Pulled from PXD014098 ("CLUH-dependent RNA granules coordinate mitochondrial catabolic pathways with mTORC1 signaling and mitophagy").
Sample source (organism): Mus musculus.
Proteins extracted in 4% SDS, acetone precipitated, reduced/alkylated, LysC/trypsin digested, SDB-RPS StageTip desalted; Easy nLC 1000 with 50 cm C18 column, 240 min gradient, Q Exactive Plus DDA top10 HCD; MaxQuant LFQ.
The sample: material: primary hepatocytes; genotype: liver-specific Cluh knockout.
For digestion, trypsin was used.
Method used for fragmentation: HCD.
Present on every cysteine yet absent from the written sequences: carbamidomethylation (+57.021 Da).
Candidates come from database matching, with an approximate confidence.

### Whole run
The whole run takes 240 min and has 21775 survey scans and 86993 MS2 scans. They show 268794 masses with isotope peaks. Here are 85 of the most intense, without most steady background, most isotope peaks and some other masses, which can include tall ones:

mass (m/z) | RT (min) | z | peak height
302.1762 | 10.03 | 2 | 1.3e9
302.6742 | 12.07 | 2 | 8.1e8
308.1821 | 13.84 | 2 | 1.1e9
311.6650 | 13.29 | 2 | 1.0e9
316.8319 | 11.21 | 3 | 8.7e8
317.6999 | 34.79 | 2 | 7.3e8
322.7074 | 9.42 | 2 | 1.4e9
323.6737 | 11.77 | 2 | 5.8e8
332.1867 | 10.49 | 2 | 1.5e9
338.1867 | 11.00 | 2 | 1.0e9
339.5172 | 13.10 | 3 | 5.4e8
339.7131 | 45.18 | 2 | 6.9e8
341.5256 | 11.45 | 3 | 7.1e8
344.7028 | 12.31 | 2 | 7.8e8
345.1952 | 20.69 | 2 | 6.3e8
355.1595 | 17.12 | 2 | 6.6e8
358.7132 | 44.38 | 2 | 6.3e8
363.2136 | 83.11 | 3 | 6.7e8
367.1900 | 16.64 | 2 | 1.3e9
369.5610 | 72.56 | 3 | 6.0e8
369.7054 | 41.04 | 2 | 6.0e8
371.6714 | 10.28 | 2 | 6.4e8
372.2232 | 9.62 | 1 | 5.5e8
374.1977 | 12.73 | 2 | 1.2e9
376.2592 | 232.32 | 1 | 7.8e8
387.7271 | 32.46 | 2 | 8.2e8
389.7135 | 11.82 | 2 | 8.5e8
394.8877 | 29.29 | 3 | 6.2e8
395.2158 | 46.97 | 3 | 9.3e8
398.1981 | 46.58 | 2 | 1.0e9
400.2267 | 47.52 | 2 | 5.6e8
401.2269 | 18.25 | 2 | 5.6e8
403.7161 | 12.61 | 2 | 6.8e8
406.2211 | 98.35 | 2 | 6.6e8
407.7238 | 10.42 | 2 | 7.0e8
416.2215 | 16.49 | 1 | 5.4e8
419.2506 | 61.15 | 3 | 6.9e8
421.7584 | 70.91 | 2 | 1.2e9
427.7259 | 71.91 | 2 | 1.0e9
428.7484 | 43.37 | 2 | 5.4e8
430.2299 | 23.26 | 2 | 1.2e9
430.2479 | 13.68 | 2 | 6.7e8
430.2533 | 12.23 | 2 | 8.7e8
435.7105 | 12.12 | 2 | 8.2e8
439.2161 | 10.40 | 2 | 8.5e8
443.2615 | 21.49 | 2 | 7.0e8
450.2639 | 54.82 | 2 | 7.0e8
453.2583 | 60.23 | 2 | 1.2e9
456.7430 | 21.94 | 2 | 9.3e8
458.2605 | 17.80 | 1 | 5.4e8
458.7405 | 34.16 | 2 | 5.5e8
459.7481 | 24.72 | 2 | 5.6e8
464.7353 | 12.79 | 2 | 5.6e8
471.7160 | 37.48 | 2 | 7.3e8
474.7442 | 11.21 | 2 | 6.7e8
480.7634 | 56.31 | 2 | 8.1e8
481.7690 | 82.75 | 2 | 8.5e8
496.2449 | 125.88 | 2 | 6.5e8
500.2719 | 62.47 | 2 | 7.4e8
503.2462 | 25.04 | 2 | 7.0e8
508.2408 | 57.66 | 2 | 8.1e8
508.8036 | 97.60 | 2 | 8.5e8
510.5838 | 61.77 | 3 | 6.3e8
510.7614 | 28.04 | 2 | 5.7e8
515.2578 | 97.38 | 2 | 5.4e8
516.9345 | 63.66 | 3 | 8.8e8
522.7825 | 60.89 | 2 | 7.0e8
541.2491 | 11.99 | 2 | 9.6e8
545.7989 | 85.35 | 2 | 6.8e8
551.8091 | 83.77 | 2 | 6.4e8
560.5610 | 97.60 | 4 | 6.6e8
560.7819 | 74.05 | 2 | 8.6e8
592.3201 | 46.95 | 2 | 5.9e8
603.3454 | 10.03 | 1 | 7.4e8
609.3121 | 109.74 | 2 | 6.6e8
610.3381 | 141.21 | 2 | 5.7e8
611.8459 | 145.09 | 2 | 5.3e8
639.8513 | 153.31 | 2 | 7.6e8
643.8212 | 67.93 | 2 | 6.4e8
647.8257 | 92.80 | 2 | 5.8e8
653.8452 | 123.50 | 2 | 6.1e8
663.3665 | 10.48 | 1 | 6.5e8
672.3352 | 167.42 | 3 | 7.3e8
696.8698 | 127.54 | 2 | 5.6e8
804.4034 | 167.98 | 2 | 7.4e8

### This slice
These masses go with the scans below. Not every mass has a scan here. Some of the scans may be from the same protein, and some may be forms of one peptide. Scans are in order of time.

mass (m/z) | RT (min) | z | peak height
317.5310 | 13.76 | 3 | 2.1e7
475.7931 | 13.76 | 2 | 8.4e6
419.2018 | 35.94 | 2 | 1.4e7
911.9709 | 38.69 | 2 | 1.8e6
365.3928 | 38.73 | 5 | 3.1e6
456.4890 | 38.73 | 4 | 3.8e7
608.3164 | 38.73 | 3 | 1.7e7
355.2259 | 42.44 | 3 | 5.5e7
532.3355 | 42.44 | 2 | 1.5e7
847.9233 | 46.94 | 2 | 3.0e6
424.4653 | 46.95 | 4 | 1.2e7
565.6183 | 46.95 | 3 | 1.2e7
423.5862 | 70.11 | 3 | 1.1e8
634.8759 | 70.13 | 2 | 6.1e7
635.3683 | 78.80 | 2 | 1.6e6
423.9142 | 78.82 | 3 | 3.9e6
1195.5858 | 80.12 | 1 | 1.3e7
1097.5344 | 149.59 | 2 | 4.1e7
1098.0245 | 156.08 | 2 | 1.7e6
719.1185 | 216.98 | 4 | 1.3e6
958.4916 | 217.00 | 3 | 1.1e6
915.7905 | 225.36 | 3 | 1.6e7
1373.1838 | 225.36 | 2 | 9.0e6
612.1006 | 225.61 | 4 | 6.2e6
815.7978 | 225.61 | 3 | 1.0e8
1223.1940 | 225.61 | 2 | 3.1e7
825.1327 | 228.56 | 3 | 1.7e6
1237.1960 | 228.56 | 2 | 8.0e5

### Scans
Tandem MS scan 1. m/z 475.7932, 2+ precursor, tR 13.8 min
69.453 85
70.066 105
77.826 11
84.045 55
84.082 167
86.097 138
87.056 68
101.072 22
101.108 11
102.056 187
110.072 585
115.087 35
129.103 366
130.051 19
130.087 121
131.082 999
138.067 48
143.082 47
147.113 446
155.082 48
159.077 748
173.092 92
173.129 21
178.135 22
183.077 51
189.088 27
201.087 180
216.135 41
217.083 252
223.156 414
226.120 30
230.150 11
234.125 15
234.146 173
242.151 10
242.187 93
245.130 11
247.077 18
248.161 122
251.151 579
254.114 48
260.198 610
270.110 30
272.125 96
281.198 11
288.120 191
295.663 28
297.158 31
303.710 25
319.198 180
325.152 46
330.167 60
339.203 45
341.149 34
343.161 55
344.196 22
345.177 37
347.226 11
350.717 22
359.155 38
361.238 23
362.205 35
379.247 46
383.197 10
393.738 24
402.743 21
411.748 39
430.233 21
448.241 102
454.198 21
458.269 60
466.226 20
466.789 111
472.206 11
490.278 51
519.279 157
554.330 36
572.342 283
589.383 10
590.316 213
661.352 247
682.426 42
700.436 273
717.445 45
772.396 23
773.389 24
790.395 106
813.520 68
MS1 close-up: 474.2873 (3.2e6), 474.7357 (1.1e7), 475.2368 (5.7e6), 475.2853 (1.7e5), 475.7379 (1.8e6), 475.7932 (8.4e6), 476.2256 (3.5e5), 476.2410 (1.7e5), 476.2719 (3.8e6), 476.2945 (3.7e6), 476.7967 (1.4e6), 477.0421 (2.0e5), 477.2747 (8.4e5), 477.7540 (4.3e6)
Best hit: HLKPLQSK [very high]
Protein: Peroxisomal acyl-coenzyme A oxidase 1 (Acox1, Q9R0H0)
Matched peaks: 70.066 Imm-P, 84.045 Imm-Q-NH3, 84.082 Imm-K-NH3, 86.097 Imm-L/I, 101.072 Imm-Q, 101.108 Imm-K, 110.072 Imm-H, 129.103 y1-H2O, 130.087 y1-NH3, 147.113 y1, 216.135 y2-H2O, 223.156 a2, 234.146 y2, 251.151 b2, 339.203 int PLQ, 344.196 y3-H2O, 345.177 y3-NH3, 361.238 b3-H2O, 362.205 y3, 379.247 b3, 393.738 b7-H2O^2+, 402.743 b7^2+, 466.789 prec-H2O^2+, 554.330 y5-H2O, 572.342 y5, 589.383 b5, 682.426 y6-H2O, 700.436 y6, 717.445 b6, 813.520 y7
Likely co-fragmented peptide: SAEAAAEATK (2+, m/z 474.74): 159.077 b2, 248.161 y2, 288.120 b3, 319.198 y3, 359.155 b4, 448.241 y4, 519.279 y5, 590.316 y6, 661.352 y7, 790.395 y8

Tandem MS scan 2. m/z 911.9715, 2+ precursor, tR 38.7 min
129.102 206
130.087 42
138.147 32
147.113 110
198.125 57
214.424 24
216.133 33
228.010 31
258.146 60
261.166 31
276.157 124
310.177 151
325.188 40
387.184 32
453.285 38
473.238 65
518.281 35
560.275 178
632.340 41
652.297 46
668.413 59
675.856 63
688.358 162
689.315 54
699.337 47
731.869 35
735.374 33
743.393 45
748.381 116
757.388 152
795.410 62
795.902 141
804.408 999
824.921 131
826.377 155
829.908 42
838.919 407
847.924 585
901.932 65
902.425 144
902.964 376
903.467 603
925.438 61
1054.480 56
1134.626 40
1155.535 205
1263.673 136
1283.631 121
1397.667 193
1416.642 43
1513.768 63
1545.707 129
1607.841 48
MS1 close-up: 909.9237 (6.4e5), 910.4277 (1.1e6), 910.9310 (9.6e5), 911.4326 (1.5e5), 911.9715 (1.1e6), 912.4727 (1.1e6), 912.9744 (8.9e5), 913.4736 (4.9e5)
Best hit: KSPLNKTEVHESYYK [very high]
Protein: Peroxisomal acyl-coenzyme A oxidase 1 (Acox1, Q9R0H0)
Matched peaks: 129.102 y1-H2O, 130.087 y1-NH3, 147.113 y1, 198.125 b2-H2O, 216.133 b2, 310.177 y2, 325.188 int PLN, 453.285 int PLNK, 473.238 y3, 560.275 y4, 632.340 b11^2+, 668.413 b6, 675.856 b12^2+, 689.315 y5, 699.337 y11^2+, 748.381 b13-H2O^2+, 757.388 b13^2+, 795.410 y13-H2O^2+, 795.902 y13-NH3^2+, 804.408 y13^2+, 826.377 y6, 829.908 b14-H2O^2+, 838.919 b14^2+, 847.924 y14^2+, 902.964 prec-H2O^2+, 903.467 prec-NH3^2+, 925.438 y7, 1054.480 y8, 1134.626 b10, 1155.535 y9, 1263.673 b11, 1283.631 y10, 1397.667 y11, 1513.768 b13

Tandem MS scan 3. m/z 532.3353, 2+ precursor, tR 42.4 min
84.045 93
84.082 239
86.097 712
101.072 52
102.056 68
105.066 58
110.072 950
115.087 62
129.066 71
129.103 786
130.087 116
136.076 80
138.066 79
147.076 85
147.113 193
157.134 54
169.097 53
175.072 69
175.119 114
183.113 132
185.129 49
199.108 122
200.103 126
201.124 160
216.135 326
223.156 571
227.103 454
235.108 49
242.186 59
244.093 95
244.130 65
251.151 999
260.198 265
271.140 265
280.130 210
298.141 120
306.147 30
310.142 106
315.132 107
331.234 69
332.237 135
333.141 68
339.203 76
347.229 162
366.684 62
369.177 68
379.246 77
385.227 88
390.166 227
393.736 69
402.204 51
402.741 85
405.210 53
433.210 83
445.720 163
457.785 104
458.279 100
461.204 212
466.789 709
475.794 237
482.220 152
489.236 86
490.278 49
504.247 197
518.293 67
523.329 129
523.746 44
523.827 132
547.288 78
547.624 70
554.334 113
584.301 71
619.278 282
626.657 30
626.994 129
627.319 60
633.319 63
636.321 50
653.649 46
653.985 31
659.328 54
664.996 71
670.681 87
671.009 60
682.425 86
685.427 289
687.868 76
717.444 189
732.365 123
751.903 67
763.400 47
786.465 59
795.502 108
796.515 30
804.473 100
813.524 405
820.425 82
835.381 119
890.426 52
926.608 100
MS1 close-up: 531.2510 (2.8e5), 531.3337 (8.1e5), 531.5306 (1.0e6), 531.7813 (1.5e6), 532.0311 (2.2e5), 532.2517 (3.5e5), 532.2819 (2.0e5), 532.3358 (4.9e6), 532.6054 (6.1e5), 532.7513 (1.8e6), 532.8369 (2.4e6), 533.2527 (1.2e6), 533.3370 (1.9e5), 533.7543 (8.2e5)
Against scan 1, the neutral mass is about 113.08 Da heavier. The peaks in common include that scan's b2, b3, b6 and b7^2+. Moved by the same mass: scan 1's y1 to 260.198 (y2 here), y2 to 347.229 (y3 here), y5 to 685.427 (y6 here), y6 to 813.524 (y7 here), y7 to 926.608 (y8 here).
Best hit: HLKPLQSKL [very high]
Protein: Peroxisomal acyl-coenzyme A oxidase 1 (Acox1, Q9R0H0)
Matched peaks: 84.045 Imm-Q-NH3, 84.082 Imm-K-NH3, 86.097 Imm-L/I, 101.072 Imm-Q, 110.072 Imm-H, 216.135 int SK, 223.156 a2, 242.186 y2-H2O, 251.151 b2, 260.198 y2, 339.203 int PLQ, 347.229 y3, 379.246 b3, 393.736 b7-H2O^2+, 402.741 b7^2+, 457.785 b8-H2O^2+, 466.789 b8^2+, 523.329 prec-H2O^2+, 523.827 prec-NH3^2+, 554.334 int PLQSK, 685.427 y6, 717.444 b6, 786.465 b7-H2O, 804.473 b7, 813.524 y7, 926.608 y8
Likely co-fragmented peptide: SSSALHFCR (2+, m/z 532.75): 175.072 b2, 175.119 y1, 333.141 b4, 482.220 y3, 619.278 y4, 732.365 y5

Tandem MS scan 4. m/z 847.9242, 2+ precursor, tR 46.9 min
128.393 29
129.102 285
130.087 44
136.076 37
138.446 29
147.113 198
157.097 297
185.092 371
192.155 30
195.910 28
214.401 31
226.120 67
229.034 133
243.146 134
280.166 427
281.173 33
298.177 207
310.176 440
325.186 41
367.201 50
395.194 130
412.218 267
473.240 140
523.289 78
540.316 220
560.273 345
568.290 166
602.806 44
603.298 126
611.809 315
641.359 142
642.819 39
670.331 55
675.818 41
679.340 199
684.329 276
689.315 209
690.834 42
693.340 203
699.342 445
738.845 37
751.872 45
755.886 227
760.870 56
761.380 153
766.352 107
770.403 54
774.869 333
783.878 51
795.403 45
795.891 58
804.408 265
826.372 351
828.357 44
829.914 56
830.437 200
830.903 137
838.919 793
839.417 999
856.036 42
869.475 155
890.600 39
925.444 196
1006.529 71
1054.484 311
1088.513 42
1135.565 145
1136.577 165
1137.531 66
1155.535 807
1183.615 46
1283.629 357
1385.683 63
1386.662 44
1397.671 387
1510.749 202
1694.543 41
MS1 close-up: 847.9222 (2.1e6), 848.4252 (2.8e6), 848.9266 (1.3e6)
Against scan 2, this peptide measures about 128.09 Da lighter. The peaks in common include that scan's y6, y7, y8, y9, y10, y11, y11^2+ and y13^2+. Shifted by that mass, divided by the ion's charge: scan 2's b6 to 540.316 (b5 here), b10 to 1006.529 (b9 here), b11 to 1135.565 (b10 here), b11^2+ to 568.290 (b10^2+ here), b12^2+ to 611.809 (b11^2+ here).
Best hit: SPLNKTEVHESYYK [very high]
Protein: Peroxisomal acyl-coenzyme A oxidase 1 (Acox1, Q9R0H0)
Matched peaks: 129.102 y1-H2O, 130.087 y1-NH3, 136.076 Imm-Y, 147.113 y1, 157.097 a2, 185.092 b2, 243.146 int NK, 280.166 b3-H2O, 298.177 b3, 310.176 y2, 325.186 int PLN, 395.194 b4-NH3, 412.218 b4, 473.240 y3, 523.289 b5-NH3, 540.316 b5, 560.273 y4, 568.290 b10^2+, 602.806 b11-H2O^2+, 603.298 b11-NH3^2+, 611.809 b11^2+, 641.359 b6, 684.329 b12-H2O^2+, 689.315 y5, 693.340 b12^2+, 699.342 y11^2+, 755.886 y12^2+, 766.352 b13-NH3^2+, 770.403 b7, 774.869 b13^2+, 795.403 y13-H2O^2+, 795.891 y13-NH3^2+, 804.408 y13^2+, 826.372 y6, 838.919 prec-H2O^2+, 839.417 prec-NH3^2+, 869.475 b8, 925.444 y7, 1006.529 b9, 1054.484 y8, 1135.565 b10, 1136.577 b10 13C, 1137.531 y9-H2O, 1155.535 y9, 1283.629 y10, 1385.683 b12, 1397.671 y11, 1510.749 y12

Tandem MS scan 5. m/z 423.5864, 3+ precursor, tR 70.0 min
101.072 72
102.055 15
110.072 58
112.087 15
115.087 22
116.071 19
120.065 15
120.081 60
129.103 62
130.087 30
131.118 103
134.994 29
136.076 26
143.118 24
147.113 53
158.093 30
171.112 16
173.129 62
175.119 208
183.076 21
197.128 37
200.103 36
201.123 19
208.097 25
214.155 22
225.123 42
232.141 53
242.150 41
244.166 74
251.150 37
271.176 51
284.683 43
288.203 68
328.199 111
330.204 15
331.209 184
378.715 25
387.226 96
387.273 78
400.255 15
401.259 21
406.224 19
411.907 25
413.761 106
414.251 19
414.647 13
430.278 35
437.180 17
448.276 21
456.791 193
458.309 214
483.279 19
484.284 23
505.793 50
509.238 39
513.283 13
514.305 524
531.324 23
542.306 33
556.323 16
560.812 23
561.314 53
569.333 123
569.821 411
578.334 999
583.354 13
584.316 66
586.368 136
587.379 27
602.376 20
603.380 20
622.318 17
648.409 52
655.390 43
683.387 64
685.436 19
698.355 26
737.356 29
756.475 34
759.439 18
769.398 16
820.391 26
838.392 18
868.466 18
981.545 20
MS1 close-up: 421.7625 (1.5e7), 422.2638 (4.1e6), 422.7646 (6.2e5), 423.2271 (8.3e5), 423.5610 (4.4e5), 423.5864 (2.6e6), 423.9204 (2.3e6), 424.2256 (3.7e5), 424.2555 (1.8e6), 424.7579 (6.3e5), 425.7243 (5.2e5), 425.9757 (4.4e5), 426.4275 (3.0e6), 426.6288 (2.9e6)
Best hit: IQDRAVQAVLR [very high]
Protein: Peroxisomal acyl-coenzyme A oxidase 1 (Acox1, Q9R0H0)
Matched peaks: 101.072 Imm-Q, 112.087 Imm-R-NH3, 143.118 int AV-CO, 158.093 y1-NH3, 171.112 int AV, 175.119 y1, 200.103 int QA, 214.155 a2, 225.123 b2-NH3, 242.150 b2, 271.176 y2-NH3, 288.203 y2, 387.273 y3, 406.224 b7^2+, 448.276 y8-NH3^2+, 456.791 y8^2+, 458.309 y4, 505.793 y9-NH3^2+, 513.283 b4, 514.305 y9^2+, 556.323 a5, 569.821 y10-NH3^2+, 578.334 y10^2+, 584.316 b5, 586.368 y5, 655.390 a6, 683.387 b6, 685.436 y6, 756.475 y7, 981.545 b9

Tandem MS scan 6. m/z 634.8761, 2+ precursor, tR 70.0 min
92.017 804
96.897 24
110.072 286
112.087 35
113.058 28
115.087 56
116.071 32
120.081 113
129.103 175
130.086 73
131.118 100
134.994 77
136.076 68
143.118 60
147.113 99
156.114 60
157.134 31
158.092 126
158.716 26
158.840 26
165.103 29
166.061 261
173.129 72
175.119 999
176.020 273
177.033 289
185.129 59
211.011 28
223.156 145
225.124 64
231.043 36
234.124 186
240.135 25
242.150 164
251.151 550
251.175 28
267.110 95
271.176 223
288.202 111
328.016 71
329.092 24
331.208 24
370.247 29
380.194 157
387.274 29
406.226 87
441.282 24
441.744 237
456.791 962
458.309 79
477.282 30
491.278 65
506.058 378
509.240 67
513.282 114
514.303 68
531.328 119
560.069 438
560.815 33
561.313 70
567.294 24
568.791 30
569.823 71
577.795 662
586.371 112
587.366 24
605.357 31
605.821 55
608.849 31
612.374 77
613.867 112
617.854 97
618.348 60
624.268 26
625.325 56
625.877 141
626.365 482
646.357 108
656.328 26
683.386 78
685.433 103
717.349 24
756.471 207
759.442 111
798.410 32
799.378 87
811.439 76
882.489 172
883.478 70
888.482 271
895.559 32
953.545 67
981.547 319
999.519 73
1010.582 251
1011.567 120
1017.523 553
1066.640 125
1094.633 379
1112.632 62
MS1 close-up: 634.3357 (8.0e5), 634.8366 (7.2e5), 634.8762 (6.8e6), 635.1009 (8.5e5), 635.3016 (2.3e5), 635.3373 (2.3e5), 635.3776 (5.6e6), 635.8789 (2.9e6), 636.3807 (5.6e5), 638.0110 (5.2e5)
Same neutral mass as scan 5, in a different charge state and at about the same time. The peaks in common include that scan's y2, y3, y4, y5, y6, y7, y8^2+ and y9^2+.
Best hit: IQDRAVQAVLR [very high]
Protein: Peroxisomal acyl-coenzyme A oxidase 1 (Acox1, Q9R0H0)
Matched peaks: 112.087 Imm-R-NH3, 158.092 y1-NH3, 175.119 y1, 225.124 b2-NH3, 242.150 b2, 271.176 y2-NH3, 288.202 y2, 370.247 y3-NH3, 387.274 y3, 406.226 b7^2+, 441.282 y4-NH3, 441.744 b8^2+, 456.791 y8^2+, 458.309 y4, 491.278 b9^2+, 513.282 b4, 514.303 y9^2+, 567.294 b5-NH3, 569.823 y10-NH3^2+, 586.371 y5, 625.877 prec-H2O^2+, 626.365 prec-NH3^2+, 683.386 b6, 685.433 y6, 756.471 y7, 811.439 b7, 882.489 b8, 895.559 y8-NH3, 981.547 b9, 1010.582 y9-NH3, 1066.640 a10, 1094.633 b10

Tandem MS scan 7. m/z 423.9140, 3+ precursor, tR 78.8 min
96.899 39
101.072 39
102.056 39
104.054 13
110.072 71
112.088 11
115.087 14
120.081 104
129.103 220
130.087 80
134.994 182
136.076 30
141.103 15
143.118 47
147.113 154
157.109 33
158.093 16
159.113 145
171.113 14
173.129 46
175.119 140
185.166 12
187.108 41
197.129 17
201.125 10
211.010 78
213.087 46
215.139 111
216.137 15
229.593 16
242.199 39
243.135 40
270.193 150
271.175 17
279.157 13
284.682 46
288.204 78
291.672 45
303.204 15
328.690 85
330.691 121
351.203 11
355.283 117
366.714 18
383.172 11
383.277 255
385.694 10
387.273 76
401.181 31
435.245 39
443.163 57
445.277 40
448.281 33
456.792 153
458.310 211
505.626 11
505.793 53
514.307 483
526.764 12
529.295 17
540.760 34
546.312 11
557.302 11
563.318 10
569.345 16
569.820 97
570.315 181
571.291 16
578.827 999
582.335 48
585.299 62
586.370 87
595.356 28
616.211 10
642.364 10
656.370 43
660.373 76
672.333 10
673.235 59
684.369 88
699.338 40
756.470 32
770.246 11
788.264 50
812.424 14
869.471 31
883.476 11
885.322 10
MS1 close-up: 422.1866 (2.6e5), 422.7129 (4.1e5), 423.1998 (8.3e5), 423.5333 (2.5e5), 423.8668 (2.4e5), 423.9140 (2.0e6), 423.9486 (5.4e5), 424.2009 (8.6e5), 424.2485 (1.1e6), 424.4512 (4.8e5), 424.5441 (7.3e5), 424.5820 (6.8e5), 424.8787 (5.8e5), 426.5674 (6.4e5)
Against scan 6, this peptide measures about 0.98 Da heavier. Shared peaks include scan 6's y1, y2, y3, y4, y5, y7, y8^2+ and y9^2+. Moved by the same mass: scan 6's b2 to 243.135, b6 to 684.369, b7 to 812.424.
Best hit: IQ[Deamidated]DRAVQAVLR [very high]
Protein: Peroxisomal acyl-coenzyme A oxidase 1 (Acox1, Q9R0H0)
Matched peaks: 101.072 Imm-Q, 112.088 Imm-R-NH3, 143.118 int AV-CO, 157.109 y1-H2O, 158.093 y1-NH3, 171.113 int AV, 175.119 y1, 215.139 a2, 243.135 b2, 270.193 y2-H2O, 271.175 y2-NH3, 288.204 y2, 387.273 y3, 401.181 int Q[Deamidated]DR, 448.281 y8-NH3^2+, 456.792 y8^2+, 458.310 y4, 505.793 y9-NH3^2+, 514.307 y9^2+, 557.302 a5, 569.345 y5-NH3, 569.820 y10-H2O^2+, 570.315 y10-NH3^2+, 578.827 y10^2+, 585.299 b5, 586.370 y5, 656.370 a6, 684.369 b6, 756.470 y7, 812.424 b7

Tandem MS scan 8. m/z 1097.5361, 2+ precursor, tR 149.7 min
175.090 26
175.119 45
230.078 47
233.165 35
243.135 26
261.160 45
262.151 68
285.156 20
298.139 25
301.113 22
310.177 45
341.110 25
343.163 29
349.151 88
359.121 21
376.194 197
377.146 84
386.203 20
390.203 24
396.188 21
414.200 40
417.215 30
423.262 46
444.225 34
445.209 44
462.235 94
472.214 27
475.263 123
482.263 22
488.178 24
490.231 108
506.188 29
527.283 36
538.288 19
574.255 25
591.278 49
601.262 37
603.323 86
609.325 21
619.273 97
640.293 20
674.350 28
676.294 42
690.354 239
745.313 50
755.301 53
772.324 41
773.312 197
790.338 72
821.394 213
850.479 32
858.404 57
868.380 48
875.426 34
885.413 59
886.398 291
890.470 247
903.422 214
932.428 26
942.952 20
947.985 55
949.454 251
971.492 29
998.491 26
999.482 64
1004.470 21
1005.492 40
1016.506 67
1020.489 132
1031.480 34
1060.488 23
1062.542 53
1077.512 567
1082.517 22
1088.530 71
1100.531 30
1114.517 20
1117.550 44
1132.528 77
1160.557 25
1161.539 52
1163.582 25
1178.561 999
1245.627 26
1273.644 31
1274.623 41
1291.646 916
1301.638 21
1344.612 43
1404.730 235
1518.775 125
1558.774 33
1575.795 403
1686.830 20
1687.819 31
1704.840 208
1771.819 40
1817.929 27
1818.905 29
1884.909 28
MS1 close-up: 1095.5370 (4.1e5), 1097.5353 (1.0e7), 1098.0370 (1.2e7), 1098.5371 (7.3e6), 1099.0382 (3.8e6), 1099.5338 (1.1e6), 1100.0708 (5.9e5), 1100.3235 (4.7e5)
Best hit: GGDFLEGNIITGAQMSQVNSR [very high]
Protein: Peroxisomal acyl-coenzyme A oxidase 1 (Acox1, Q9R0H0)
Matched peaks: 175.119 y1, 230.078 b3, 233.165 int FL-CO, 243.135 int LE, 261.160 int FL, 262.151 y2, 285.156 int GNI, 301.113 int EGN, 349.151 a4, 376.194 y3, 377.146 b4, 390.203 int FLE, 414.200 int LEGN, 462.235 a5, 475.263 y4, 490.231 b5, 591.278 a6, 601.262 b6-H2O, 603.323 y5, 619.273 b6, 676.294 b7, 690.354 y6, 772.324 b8-H2O, 773.312 b8-NH3, 790.338 b8, 821.394 y7, 875.426 a9, 885.413 b9-H2O, 886.398 b9-NH3, 903.422 b9, 932.428 y8-NH3, 949.454 y8, 998.491 b10-H2O, 999.482 b10-NH3, 1016.506 b10, 1020.489 y9, 1060.488 y10-NH3, 1077.512 y10, 1088.530 prec-H2O^2+, 1100.531 b11-NH3, 1117.550 b11, 1160.557 y11-H2O, 1161.539 y11-NH3, 1178.561 y11, 1273.644 y12-H2O, 1274.623 y12-NH3, 1291.646 y12, 1404.730 y13, 1518.775 y14, 1558.774 y15-NH3, 1575.795 y15, 1686.830 y16-H2O, 1687.819 y16-NH3, 1704.840 y16, 1817.929 y17

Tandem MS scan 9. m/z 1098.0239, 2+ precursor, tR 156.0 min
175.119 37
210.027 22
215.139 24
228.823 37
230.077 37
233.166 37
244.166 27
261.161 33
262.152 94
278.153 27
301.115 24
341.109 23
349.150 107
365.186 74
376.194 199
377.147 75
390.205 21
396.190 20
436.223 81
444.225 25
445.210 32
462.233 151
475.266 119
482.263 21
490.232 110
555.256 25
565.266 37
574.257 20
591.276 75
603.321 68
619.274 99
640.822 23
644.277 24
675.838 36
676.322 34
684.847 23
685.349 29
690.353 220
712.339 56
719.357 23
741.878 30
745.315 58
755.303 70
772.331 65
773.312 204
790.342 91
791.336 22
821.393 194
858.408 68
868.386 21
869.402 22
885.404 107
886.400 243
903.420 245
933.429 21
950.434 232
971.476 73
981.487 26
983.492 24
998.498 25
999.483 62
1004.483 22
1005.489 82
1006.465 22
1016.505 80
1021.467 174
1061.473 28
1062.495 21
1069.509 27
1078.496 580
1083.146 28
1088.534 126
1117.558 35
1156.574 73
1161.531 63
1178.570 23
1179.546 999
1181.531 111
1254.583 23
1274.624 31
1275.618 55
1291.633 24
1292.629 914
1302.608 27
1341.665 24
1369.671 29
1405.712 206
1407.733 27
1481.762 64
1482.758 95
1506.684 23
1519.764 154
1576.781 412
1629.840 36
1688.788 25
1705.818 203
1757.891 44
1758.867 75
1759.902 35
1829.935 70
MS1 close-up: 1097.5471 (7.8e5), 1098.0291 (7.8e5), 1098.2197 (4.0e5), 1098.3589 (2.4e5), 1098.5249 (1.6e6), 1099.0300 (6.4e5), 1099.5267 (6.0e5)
Compared with scan 8, this peptide measures about 0.98 Da heavier. Shared peaks include that scan's b11, y1, y2, y3, y4, y5, y6 and y7. Moved by the same mass: scan 8's y8 to 950.434, y9 to 1021.467, y10 to 1078.496, y11 to 1179.546, y12 to 1292.629.
Best hit: GGDFLEGNIITGAQ[Deamidated]MSQVNSR [very high]
Protein: Peroxisomal acyl-coenzyme A oxidase 1 (Acox1, Q9R0H0)
Matched peaks: 175.119 y1, 215.139 int IT, 230.077 b3, 233.166 int FL-CO, 261.161 int FL, 262.152 y2, 301.115 int EGN, 349.150 a4, 376.194 y3, 377.147 b4, 390.205 int FLE, 462.233 a5, 475.266 y4, 490.232 b5, 591.276 a6, 603.321 y5, 619.274 b6, 690.353 y6, 772.331 b8-H2O, 773.312 b8-NH3, 790.342 b8, 821.393 y7, 885.404 b9-H2O, 886.400 b9-NH3, 903.420 b9, 950.434 y8, 983.492 y18^2+, 998.498 b10-H2O, 999.483 b10-NH3, 1016.505 b10, 1021.467 y9, 1061.473 y10-NH3, 1069.509 y20^2+, 1078.496 y10, 1117.558 b11, 1156.574 b12-H2O, 1161.531 y11-H2O, 1179.546 y11, 1274.624 y12-H2O, 1292.629 y12, 1405.712 y13, 1519.764 y14, 1576.781 y15, 1688.788 y16-NH3, 1705.818 y16

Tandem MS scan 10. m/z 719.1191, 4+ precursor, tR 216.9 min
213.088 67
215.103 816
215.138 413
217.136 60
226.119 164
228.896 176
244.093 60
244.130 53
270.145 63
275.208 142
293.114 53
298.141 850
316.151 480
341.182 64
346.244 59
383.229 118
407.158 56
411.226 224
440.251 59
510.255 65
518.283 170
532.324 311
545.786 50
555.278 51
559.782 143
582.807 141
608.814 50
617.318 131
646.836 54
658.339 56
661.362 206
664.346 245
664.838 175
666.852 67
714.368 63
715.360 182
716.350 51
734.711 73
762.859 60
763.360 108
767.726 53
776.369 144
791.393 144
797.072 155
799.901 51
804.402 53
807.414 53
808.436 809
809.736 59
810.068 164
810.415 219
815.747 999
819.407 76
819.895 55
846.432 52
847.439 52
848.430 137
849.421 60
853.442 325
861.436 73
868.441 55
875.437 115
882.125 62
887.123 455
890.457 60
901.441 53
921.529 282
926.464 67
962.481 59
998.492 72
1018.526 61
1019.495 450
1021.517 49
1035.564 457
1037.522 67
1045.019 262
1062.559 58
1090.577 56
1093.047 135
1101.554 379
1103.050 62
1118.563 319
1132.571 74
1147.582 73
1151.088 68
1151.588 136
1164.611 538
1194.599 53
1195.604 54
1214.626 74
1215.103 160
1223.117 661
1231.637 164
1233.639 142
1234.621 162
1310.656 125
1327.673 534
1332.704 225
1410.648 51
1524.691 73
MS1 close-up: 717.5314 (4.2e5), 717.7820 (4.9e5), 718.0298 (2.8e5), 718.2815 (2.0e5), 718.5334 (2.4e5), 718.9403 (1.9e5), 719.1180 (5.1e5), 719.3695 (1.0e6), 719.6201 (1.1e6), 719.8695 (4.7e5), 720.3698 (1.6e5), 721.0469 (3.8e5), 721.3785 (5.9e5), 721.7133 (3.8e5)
Best hit: DVTLGSVLGRYDGNVYENLFEWAKK [very high]
Protein: Peroxisomal acyl-coenzyme A oxidase 1 (Acox1, Q9R0H0)
Matched peaks: 215.103 b2, 215.138 int TL, 226.119 int GSV-H2O, 244.093 int EN, 244.130 int GSV, 275.208 y2, 293.114 int YE, 298.141 b3-H2O, 316.151 b3, 346.244 y3, 407.158 int YEN, 411.226 b4-H2O, 518.283 y8^2+, 532.324 y4, 555.278 b6-H2O, 582.807 y9^2+, 658.339 b13-H2O^2+, 661.362 y5, 664.346 y10^2+, 715.360 b14-H2O^2+, 734.711 y18^3+, 767.726 y19^3+, 808.436 y6, 815.747 y21^3+, 846.432 b16-H2O^2+, 853.442 y22^3+, 887.123 y23^3+, 921.529 y7, 1018.526 y8-NH3, 1035.564 y8, 1045.019 y17^2+, 1093.047 y18-NH3^2+, 1101.554 y18^2+, 1147.582 y9-NH3, 1151.088 y19^2+, 1151.588 y19^2+ 13C, 1164.611 y9, 1194.599 y20^2+, 1223.117 y21^2+, 1310.656 y10-NH3, 1327.673 y10

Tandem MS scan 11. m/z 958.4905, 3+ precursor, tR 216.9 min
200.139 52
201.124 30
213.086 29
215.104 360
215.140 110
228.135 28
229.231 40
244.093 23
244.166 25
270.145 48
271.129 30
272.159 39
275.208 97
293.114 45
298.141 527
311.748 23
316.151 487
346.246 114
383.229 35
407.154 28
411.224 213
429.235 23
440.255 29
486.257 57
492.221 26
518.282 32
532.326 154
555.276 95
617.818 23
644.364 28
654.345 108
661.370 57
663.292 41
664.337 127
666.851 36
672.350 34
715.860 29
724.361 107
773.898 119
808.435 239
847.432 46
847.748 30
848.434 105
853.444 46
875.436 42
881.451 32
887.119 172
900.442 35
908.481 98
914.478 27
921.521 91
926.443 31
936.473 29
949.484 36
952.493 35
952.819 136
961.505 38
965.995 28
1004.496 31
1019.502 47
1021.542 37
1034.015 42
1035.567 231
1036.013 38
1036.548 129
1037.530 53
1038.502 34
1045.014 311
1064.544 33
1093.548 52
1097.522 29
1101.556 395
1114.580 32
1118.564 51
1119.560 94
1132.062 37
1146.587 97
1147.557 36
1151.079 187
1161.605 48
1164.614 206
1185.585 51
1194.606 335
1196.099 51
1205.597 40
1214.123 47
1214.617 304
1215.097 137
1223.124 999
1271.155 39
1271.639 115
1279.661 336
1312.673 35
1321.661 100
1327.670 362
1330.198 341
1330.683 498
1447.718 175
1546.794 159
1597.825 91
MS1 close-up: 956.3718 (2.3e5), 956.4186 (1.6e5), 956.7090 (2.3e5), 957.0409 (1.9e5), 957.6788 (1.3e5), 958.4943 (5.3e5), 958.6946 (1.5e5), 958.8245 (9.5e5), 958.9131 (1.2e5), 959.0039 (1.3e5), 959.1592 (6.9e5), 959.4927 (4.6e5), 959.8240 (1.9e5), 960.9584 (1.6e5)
Same neutral mass as scan 10, in a different charge state and at about the same time. The peaks in common include scan 10's y10^2+, y17^2+, y18^2+, y19^2+, y20^2+, y21^2+, y22^3+ and y23^3+.
Best hit: DVTLGSVLGRYDGNVYENLFEWAKK [very high]
Protein: Peroxisomal acyl-coenzyme A oxidase 1 (Acox1, Q9R0H0)
Matched peaks: 200.139 int AK, 201.124 int VT, 215.104 b2, 215.140 int TL, 228.135 int NL, 244.093 int EN, 272.159 int TLG, 275.208 y2, 293.114 int YE, 298.141 b3-H2O, 316.151 b3, 346.246 y3, 411.224 b4-H2O, 429.235 b4, 486.257 b5, 492.221 int GRYD, 518.282 y8^2+, 532.326 y4, 555.276 b6-H2O, 644.364 a7, 654.345 b7-H2O, 661.370 y5, 664.337 y10^2+, 672.350 b7, 715.860 b14-NH3^2+, 724.361 b14^2+, 773.898 b15^2+, 808.435 y6, 853.444 y22^3+, 887.119 y23^3+, 921.521 y7, 952.493 prec-H2O^3+, 952.819 prec-NH3^3+, 1035.567 y8, 1036.013 y17-H2O^2+, 1045.014 y17^2+, 1101.556 y18^2+, 1146.587 y9-H2O, 1151.079 y19^2+, 1164.614 y9, 1185.585 y20-H2O^2+, 1194.606 y20^2+, 1214.123 y21-H2O^2+, 1214.617 y21-NH3^2+, 1223.124 y21^2+, 1271.155 y22-NH3^2+, 1279.661 y22^2+, 1321.661 y23-NH3^2+, 1327.670 y10, 1330.198 y23^2+, 1447.718 b14, 1546.794 b15, 1597.825 y13

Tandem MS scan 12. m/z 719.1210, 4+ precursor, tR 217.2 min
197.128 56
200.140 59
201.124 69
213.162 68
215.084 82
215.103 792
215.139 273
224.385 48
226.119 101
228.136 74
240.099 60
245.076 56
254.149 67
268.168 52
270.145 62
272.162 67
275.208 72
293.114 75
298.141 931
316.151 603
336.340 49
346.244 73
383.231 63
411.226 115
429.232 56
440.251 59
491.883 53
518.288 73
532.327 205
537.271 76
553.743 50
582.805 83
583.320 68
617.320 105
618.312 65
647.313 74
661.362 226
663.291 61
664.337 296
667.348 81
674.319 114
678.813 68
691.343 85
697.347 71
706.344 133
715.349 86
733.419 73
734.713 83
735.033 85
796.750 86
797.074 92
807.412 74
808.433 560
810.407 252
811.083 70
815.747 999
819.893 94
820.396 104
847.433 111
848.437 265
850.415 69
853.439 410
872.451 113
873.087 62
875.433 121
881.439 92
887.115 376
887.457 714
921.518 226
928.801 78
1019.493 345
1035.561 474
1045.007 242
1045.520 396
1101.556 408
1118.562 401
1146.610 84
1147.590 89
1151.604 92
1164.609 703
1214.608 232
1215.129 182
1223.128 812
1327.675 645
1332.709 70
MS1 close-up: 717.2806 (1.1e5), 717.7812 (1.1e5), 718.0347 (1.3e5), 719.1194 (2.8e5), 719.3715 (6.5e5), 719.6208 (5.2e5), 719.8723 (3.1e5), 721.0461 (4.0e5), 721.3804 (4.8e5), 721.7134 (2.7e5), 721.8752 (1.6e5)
Same neutral mass as scan 11, at another charge and at about the same time. Recurring here: that scan's y9, y10, y10^2+, y17^2+, y18^2+, y21^2+, y22^3+ and y23^3+.
Best hit: DVTLGSVLGRYDGNVYENLFEWAKK [very high]
Protein: Peroxisomal acyl-coenzyme A oxidase 1 (Acox1, Q9R0H0)
Matched peaks: 197.128 int TL-H2O, 200.140 int AK, 201.124 int VT, 213.162 int VL, 215.103 b2, 215.139 int TL, 228.136 int NL, 254.149 int TLG-H2O, 270.145 y6^3+, 272.162 int TLG, 275.208 y2, 293.114 int YE, 298.141 b3-H2O, 316.151 b3, 346.244 y3, 411.226 b4-H2O, 429.232 b4, 518.288 y8^2+, 532.327 y4, 582.805 y9^2+, 661.362 y5, 664.337 y10^2+, 667.348 b13^2+, 715.349 b14-H2O^2+, 734.713 y18^3+, 796.750 y20^3+, 808.433 y6, 815.747 y21^3+, 853.439 y22^3+, 887.115 y23^3+, 887.457 y23^3+ 13C, 921.518 y7, 1035.561 y8, 1045.007 y17^2+, 1101.556 y18^2+, 1146.610 y9-H2O, 1147.590 y9-NH3, 1164.609 y9, 1214.608 y21-NH3^2+, 1223.128 y21^2+, 1327.675 y10

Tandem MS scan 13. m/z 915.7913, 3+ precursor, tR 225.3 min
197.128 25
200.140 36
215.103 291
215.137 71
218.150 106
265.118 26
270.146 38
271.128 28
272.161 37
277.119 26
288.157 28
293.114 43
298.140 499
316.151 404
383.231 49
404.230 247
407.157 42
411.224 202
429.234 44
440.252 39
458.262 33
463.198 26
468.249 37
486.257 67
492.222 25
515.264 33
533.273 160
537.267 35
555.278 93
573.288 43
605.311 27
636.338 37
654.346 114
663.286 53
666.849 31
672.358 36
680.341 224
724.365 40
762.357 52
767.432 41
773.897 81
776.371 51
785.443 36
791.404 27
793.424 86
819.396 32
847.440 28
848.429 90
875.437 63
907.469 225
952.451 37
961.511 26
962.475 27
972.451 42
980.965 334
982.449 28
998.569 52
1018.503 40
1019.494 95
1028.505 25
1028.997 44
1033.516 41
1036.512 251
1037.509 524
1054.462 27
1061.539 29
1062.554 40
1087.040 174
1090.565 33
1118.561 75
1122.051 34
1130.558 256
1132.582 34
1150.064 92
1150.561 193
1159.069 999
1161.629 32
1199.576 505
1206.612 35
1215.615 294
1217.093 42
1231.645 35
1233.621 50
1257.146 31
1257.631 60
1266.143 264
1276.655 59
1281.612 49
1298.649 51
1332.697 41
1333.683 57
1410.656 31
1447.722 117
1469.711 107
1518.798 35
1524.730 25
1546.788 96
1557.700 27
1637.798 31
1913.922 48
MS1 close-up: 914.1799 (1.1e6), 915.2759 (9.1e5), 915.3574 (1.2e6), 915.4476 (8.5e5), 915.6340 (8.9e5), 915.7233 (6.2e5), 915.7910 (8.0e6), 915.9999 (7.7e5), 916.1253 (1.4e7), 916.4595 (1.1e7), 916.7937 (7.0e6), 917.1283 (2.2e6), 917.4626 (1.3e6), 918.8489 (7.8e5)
Against scan 10, this peptide measures about 128.10 Da lighter. The peaks in common include that scan's b2 and b3. Moved by the same mass: scan 10's y3 to 218.150 (y2 here), y4 to 404.230 (y3 here), y5 to 533.273 (y4 here), y6 to 680.341 (y5 here), y7 to 793.424 (y6 here).
Best hit: DVTLGSVLGRYDGNVYENLFEWAK [very high]
Protein: Peroxisomal acyl-coenzyme A oxidase 1 (Acox1, Q9R0H0)
Matched peaks: 197.128 int TL-H2O, 200.140 y2-H2O, 215.103 b2, 215.137 int TL, 218.150 y2, 265.118 int YE-CO, 272.161 int TLG, 277.119 int FE, 288.157 a3, 293.114 int YE, 298.140 b3-H2O, 316.151 b3, 404.230 y3, 407.157 int YEN, 411.224 b4-H2O, 429.234 b4, 458.262 a5, 463.198 int FEW, 468.249 b5-H2O, 486.257 b5, 492.222 int GRYD, 515.264 y4-H2O, 533.273 y4, 555.278 b6-H2O, 573.288 b6, 654.346 b7-H2O, 672.358 b7, 680.341 y5, 724.365 b14^2+, 767.432 b8-H2O, 773.897 b15^2+, 785.443 b8, 793.424 y6, 907.469 y7, 952.451 y15^2+, 972.451 y16-NH3^2+, 980.965 y16^2+, 998.569 b10, 1018.503 y8-H2O, 1019.494 y8-NH3, 1028.505 y17-H2O^2+, 1028.997 y17-NH3^2+, 1033.516 b19^2+, 1036.512 y8, 1037.509 y17^2+, 1087.040 y18^2+, 1122.051 y19-NH3^2+, 1130.558 y19^2+, 1150.064 y20-H2O^2+, 1150.561 y20-NH3^2+, 1159.069 y20^2+, 1161.629 b11, 1199.576 y9, 1206.612 y21-H2O^2+, 1215.615 y21^2+, 1257.631 y22-NH3^2+, 1266.143 y22^2+, 1276.655 b12, 1281.612 y10-NH3, 1298.649 y10, 1333.683 b13, 1447.722 b14, 1469.711 y12, 1518.798 a15, 1546.788 b15

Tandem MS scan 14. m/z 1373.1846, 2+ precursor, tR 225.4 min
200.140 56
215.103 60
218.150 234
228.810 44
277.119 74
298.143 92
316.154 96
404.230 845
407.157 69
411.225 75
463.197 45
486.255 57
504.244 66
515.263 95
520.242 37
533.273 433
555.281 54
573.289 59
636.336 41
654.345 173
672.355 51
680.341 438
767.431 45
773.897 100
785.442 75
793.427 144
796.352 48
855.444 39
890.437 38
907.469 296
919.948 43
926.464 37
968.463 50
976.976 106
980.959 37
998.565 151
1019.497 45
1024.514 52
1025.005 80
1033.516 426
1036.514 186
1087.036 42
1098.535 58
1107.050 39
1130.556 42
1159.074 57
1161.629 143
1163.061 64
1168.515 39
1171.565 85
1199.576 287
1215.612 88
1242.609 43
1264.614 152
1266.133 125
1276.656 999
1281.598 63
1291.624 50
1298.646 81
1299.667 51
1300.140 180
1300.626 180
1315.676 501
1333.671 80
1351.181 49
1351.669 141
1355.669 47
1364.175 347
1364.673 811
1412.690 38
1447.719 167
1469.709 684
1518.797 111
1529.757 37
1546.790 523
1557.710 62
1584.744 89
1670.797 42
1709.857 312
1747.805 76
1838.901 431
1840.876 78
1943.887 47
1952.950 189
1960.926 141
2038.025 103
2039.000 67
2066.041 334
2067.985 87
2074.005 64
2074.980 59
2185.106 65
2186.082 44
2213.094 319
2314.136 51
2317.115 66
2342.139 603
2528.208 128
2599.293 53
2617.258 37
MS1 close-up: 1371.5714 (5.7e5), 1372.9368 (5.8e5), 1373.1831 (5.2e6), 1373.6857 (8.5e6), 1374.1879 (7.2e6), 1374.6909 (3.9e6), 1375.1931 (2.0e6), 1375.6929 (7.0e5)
Same neutral mass as scan 13, at another charge and at about the same time. The peaks in common include that scan's y10, y12, y16^2+, y18^2+, y19^2+, y20^2+, y21^2+ and y22^2+.
Best hit: DVTLGSVLGRYDGNVYENLFEWAK [very high]
Protein: Peroxisomal acyl-coenzyme A oxidase 1 (Acox1, Q9R0H0)
Matched peaks: 200.140 y2-H2O, 215.103 b2, 218.150 y2, 277.119 int FE, 298.143 b3-H2O, 316.154 b3, 404.230 y3, 407.157 int YEN, 411.225 b4-H2O, 463.197 int FEW, 486.255 b5, 504.244 int ENLF, 515.263 y4-H2O, 520.242 int YENL, 533.273 y4, 555.281 b6-H2O, 573.289 b6, 654.345 b7-H2O, 672.355 b7, 680.341 y5, 767.431 b8-H2O, 773.897 b15^2+, 785.442 b8, 793.427 y6, 890.437 y7-NH3, 907.469 y7, 919.948 b17^2+, 968.463 b18-NH3^2+, 976.976 b18^2+, 980.959 y16^2+, 998.565 b10, 1019.497 y8-NH3, 1024.514 b19-H2O^2+, 1025.005 b19-NH3^2+, 1033.516 b19^2+, 1036.514 y8, 1087.036 y18^2+, 1098.535 b20-NH3^2+, 1107.050 b20^2+, 1130.556 y19^2+, 1159.074 y20^2+, 1161.629 b11, 1163.061 b21-NH3^2+, 1171.565 b21^2+, 1199.576 y9, 1215.612 y21^2+, 1264.614 b22^2+, 1266.133 y22^2+, 1276.656 b12, 1291.624 b23-NH3^2+, 1298.646 y10, 1300.140 b23^2+, 1315.676 y23^2+, 1333.671 b13, 1364.175 prec-H2O^2+, 1364.673 prec-NH3^2+, 1412.690 y11, 1447.719 b14, 1469.709 y12, 1518.797 a15, 1529.757 b15-NH3, 1546.790 b15, 1584.744 y13, 1709.857 b16, 1747.805 y14, 1838.901 b17, 1943.887 y16-NH3, 1952.950 b18, 1960.926 y16, 2038.025 a19, 2066.041 b19, 2074.005 y17, 2185.106 a20, 2213.094 b20, 2314.136 a21, 2317.115 y20, 2342.139 b21, 2528.208 b22

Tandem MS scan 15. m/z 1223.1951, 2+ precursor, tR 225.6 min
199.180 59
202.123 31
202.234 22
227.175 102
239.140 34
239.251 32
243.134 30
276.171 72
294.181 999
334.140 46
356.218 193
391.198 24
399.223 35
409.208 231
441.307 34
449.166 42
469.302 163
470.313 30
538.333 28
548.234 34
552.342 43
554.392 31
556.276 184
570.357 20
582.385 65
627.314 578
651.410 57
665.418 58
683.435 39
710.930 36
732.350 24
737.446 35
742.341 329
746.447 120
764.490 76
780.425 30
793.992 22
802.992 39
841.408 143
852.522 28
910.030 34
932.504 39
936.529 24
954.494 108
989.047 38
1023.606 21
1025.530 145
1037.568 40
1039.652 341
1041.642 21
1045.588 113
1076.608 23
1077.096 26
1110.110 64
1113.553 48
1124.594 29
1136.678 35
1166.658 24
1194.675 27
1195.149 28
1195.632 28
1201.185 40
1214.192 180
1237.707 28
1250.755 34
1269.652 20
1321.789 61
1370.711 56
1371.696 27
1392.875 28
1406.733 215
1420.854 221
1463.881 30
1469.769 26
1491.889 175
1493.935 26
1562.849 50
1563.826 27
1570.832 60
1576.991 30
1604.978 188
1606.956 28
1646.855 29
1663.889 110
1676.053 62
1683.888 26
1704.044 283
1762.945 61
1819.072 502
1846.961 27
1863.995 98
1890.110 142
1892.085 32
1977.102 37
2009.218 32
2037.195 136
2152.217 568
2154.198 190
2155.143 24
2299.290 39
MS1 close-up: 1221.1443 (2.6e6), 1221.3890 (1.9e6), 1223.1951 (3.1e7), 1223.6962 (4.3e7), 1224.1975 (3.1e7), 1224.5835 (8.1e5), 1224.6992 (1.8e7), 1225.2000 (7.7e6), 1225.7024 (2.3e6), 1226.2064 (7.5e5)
Best hit: ILELLTVTRPNAVALVDAFDFK [very high]
Protein: Peroxisomal acyl-coenzyme A oxidase 1 (Acox1, Q9R0H0)
Matched peaks: 199.180 a2, 227.175 b2, 243.134 int LE, 276.171 y2-H2O, 294.181 y2, 334.140 int DAF, 356.218 b3, 391.198 y3-H2O, 399.223 int ALVD, 409.208 y3, 441.307 a4, 449.166 int DAFD, 469.302 b4, 554.392 a5, 556.276 y4, 582.385 b5, 627.314 y5, 665.418 b6-H2O, 683.435 b6, 710.930 b13^2+, 737.446 b14-H2O^2+, 742.341 y6, 746.447 b14^2+, 764.490 b7-H2O, 793.992 b15-H2O^2+, 802.992 b15^2+, 841.408 y7, 852.522 b16^2+, 910.030 b17^2+, 932.504 y17^2+, 954.494 y8, 989.047 y18^2+, 1025.530 y9, 1039.652 b9, 1045.588 y19^2+, 1076.608 b20^2+, 1110.110 y20^2+, 1124.594 y10, 1166.658 y21^2+, 1195.632 y11, 1214.192 prec-H2O^2+, 1250.755 b11, 1321.789 b12, 1406.733 y13, 1420.854 b13, 1491.889 b14, 1562.849 y14, 1604.978 b15, 1646.855 y15-NH3, 1663.889 y15, 1676.053 a16, 1704.044 b16, 1762.945 y16, 1819.072 b17, 1846.961 y17-NH3, 1863.995 y17, 1890.110 b18, 1977.102 y18, 2037.195 b19, 2152.217 b20, 2299.290 b21

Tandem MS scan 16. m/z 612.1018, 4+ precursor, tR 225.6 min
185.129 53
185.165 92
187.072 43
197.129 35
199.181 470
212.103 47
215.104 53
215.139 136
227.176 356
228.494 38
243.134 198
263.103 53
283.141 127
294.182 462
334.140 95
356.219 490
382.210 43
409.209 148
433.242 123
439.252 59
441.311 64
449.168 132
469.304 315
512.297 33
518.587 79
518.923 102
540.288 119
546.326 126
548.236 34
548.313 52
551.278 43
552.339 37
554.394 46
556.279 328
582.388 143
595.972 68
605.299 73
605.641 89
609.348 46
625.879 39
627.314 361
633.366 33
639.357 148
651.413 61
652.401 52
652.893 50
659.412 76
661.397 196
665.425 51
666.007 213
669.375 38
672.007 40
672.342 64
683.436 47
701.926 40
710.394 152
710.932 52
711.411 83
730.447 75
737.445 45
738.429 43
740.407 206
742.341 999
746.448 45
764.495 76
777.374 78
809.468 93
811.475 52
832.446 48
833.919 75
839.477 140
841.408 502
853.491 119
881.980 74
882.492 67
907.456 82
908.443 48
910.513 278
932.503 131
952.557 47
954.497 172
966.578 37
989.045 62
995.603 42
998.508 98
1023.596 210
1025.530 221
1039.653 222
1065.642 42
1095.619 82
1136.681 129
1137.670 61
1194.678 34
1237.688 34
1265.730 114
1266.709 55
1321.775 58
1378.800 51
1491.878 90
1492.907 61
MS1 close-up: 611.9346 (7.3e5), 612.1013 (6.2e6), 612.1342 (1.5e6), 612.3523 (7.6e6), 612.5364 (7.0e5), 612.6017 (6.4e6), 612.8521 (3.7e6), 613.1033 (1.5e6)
The same neutral mass as scan 15, in a different charge state and at about the same time. Recurring here: that scan's y4, y5, y6, y7, y8, y9, y17^2+ and y18^2+.
Best hit: ILELLTVTRPNAVALVDAFDFK [very high]
Protein: Peroxisomal acyl-coenzyme A oxidase 1 (Acox1, Q9R0H0)
Matched peaks: 185.129 int AL, 187.072 int DA, 197.129 int LT-H2O, 199.181 a2, 212.103 int PN, 215.104 int VD, 215.139 int LT, 227.176 b2, 243.134 int LE, 263.103 int FD, 283.141 int PNA, 294.182 y2, 334.140 int DAF, 356.219 b3, 382.210 int PNAV, 409.209 y3, 441.311 a4, 449.168 int DAFD, 469.304 b4, 554.394 a5, 556.279 y4, 582.388 b5, 625.879 b11^2+, 627.314 y5, 661.397 b12^2+, 665.425 b6-H2O, 683.436 b6, 701.926 b13-H2O^2+, 710.932 b13^2+, 737.445 b14-H2O^2+, 740.407 y20^3+, 742.341 y6, 746.448 b14^2+, 764.495 b7-H2O, 832.446 y15^2+, 841.408 y7, 881.980 y16^2+, 932.503 y17^2+, 954.497 y8, 989.045 y18^2+, 1025.530 y9, 1039.653 b9, 1321.775 b12

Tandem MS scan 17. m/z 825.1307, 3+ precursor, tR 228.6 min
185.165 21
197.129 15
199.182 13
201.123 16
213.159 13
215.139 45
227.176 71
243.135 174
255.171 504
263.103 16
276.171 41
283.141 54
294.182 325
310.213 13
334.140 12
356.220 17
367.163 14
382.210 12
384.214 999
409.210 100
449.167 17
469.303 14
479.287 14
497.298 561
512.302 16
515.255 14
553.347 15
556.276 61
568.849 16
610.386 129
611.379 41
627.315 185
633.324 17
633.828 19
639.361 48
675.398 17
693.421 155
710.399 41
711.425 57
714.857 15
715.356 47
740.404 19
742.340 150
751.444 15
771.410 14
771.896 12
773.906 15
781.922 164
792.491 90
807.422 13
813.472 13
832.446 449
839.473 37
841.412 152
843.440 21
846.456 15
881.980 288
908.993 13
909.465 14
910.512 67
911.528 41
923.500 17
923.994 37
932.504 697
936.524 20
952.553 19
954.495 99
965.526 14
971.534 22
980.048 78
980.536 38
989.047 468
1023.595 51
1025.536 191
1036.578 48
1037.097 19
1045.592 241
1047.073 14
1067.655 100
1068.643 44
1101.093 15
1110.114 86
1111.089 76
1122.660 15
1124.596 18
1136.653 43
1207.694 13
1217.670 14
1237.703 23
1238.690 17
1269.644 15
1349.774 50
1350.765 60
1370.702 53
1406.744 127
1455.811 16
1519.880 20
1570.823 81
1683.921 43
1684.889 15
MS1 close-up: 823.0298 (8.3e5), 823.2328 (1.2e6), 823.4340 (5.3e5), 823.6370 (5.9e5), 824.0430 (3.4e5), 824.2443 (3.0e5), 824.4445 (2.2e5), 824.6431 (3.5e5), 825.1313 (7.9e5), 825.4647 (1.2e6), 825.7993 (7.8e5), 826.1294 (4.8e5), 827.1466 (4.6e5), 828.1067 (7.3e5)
Relative to scan 16, this peptide measures about 27.99 Da heavier. The peaks in common include scan 16's y7, y8, y9, y15^2+, y16^2+, y17^2+, y18^2+ and y20^3+. Moved by the same mass: scan 16's b2 to 255.171, b3 to 384.214, b4 to 497.298, b5 to 610.386, b6 to 711.425.
Best hit: [Formyl]-ILELLTVTRPNAVALVDAFDFK [high]
Protein: Peroxisomal acyl-coenzyme A oxidase 1 (Acox1, Q9R0H0)
Matched peaks: 185.165 int LV-CO, 197.129 int LT-H2O, 201.123 int TV, 213.159 int LV, 215.139 int LT, 227.176 a2, 243.135 int LE, 255.171 b2, 263.103 int FD, 276.171 y2-H2O, 283.141 int PNA, 294.182 y2, 334.140 int DAF, 356.220 a3, 382.210 int PNAV, 384.214 b3, 409.210 y3, 449.167 int DAFD, 469.303 a4, 479.287 b4-H2O, 497.298 b4, 556.276 y4, 610.386 b5, 627.315 y5, 675.398 b12^2+, 693.421 b6-H2O, 711.425 b6, 740.404 y20^3+, 742.340 y6, 751.444 b14-H2O^2+, 781.922 y14^2+, 792.491 b7-H2O, 832.446 y15^2+, 841.412 y7, 881.980 y16^2+, 923.500 y17-H2O^2+, 923.994 y17-NH3^2+, 932.504 y17^2+, 954.495 y8, 980.048 y18-H2O^2+, 980.536 y18-NH3^2+, 989.047 y18^2+, 1025.536 y9, 1036.578 y19-H2O^2+, 1045.592 y19^2+, 1067.655 b9, 1101.093 y20-H2O^2+, 1110.114 y20^2+, 1124.596 y10, 1349.774 b12, 1406.744 y13, 1519.880 b14

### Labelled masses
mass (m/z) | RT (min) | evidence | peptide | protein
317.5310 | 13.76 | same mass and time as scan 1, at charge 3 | HLKPLQSK | Acox1
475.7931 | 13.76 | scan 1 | HLKPLQSK | Acox1
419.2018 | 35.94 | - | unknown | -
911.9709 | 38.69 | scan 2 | KSPLNKTEVHESYYK | Acox1
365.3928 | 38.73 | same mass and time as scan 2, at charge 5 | KSPLNKTEVHESYYK | Acox1
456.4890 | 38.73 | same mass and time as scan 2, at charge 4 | KSPLNKTEVHESYYK | Acox1
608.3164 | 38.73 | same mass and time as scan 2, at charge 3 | KSPLNKTEVHESYYK | Acox1
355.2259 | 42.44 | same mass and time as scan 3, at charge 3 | HLKPLQSKL | Acox1
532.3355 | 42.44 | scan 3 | HLKPLQSKL | Acox1
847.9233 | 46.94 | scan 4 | SPLNKTEVHESYYK | Acox1
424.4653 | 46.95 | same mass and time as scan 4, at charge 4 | SPLNKTEVHESYYK | Acox1
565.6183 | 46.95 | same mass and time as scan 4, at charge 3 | SPLNKTEVHESYYK | Acox1
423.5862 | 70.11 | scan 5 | IQDRAVQAVLR | Acox1
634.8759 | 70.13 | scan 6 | IQDRAVQAVLR | Acox1
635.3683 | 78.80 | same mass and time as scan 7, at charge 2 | IQ[Deamidated]DRAVQAVLR | Acox1
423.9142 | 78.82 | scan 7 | IQ[Deamidated]DRAVQAVLR | Acox1
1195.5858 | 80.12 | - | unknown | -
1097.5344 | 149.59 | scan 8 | GGDFLEGNIITGAQMSQVNSR | Acox1
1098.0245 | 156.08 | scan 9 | GGDFLEGNIITGAQ[Deamidated]MSQVNSR | Acox1
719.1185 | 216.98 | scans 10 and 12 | DVTLGSVLGRYDGNVYENLFEWAKK | Acox1
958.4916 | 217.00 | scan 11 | DVTLGSVLGRYDGNVYENLFEWAKK | Acox1
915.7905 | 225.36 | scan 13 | DVTLGSVLGRYDGNVYENLFEWAK | Acox1
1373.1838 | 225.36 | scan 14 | DVTLGSVLGRYDGNVYENLFEWAK | Acox1
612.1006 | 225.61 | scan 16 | ILELLTVTRPNAVALVDAFDFK | Acox1
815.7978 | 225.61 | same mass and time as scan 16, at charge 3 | ILELLTVTRPNAVALVDAFDFK | Acox1
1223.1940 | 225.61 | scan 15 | ILELLTVTRPNAVALVDAFDFK | Acox1
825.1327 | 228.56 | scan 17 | [Formyl]-ILELLTVTRPNAVALVDAFDFK | Acox1
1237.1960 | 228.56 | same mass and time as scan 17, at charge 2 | [Formyl]-ILELLTVTRPNAVALVDAFDFK | Acox1

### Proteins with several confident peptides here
- Scans 1, 2, 3, 4, 5, 6, 7, 8, 9, 10, 11, 12, 13, 14, 15, 16 and 17: 9 peptides of Peroxisomal acyl-coenzyme A oxidase 1 (Acox1, Q9R0H0). These scans cover residues 546-556 and 571-661 of its 661 residues.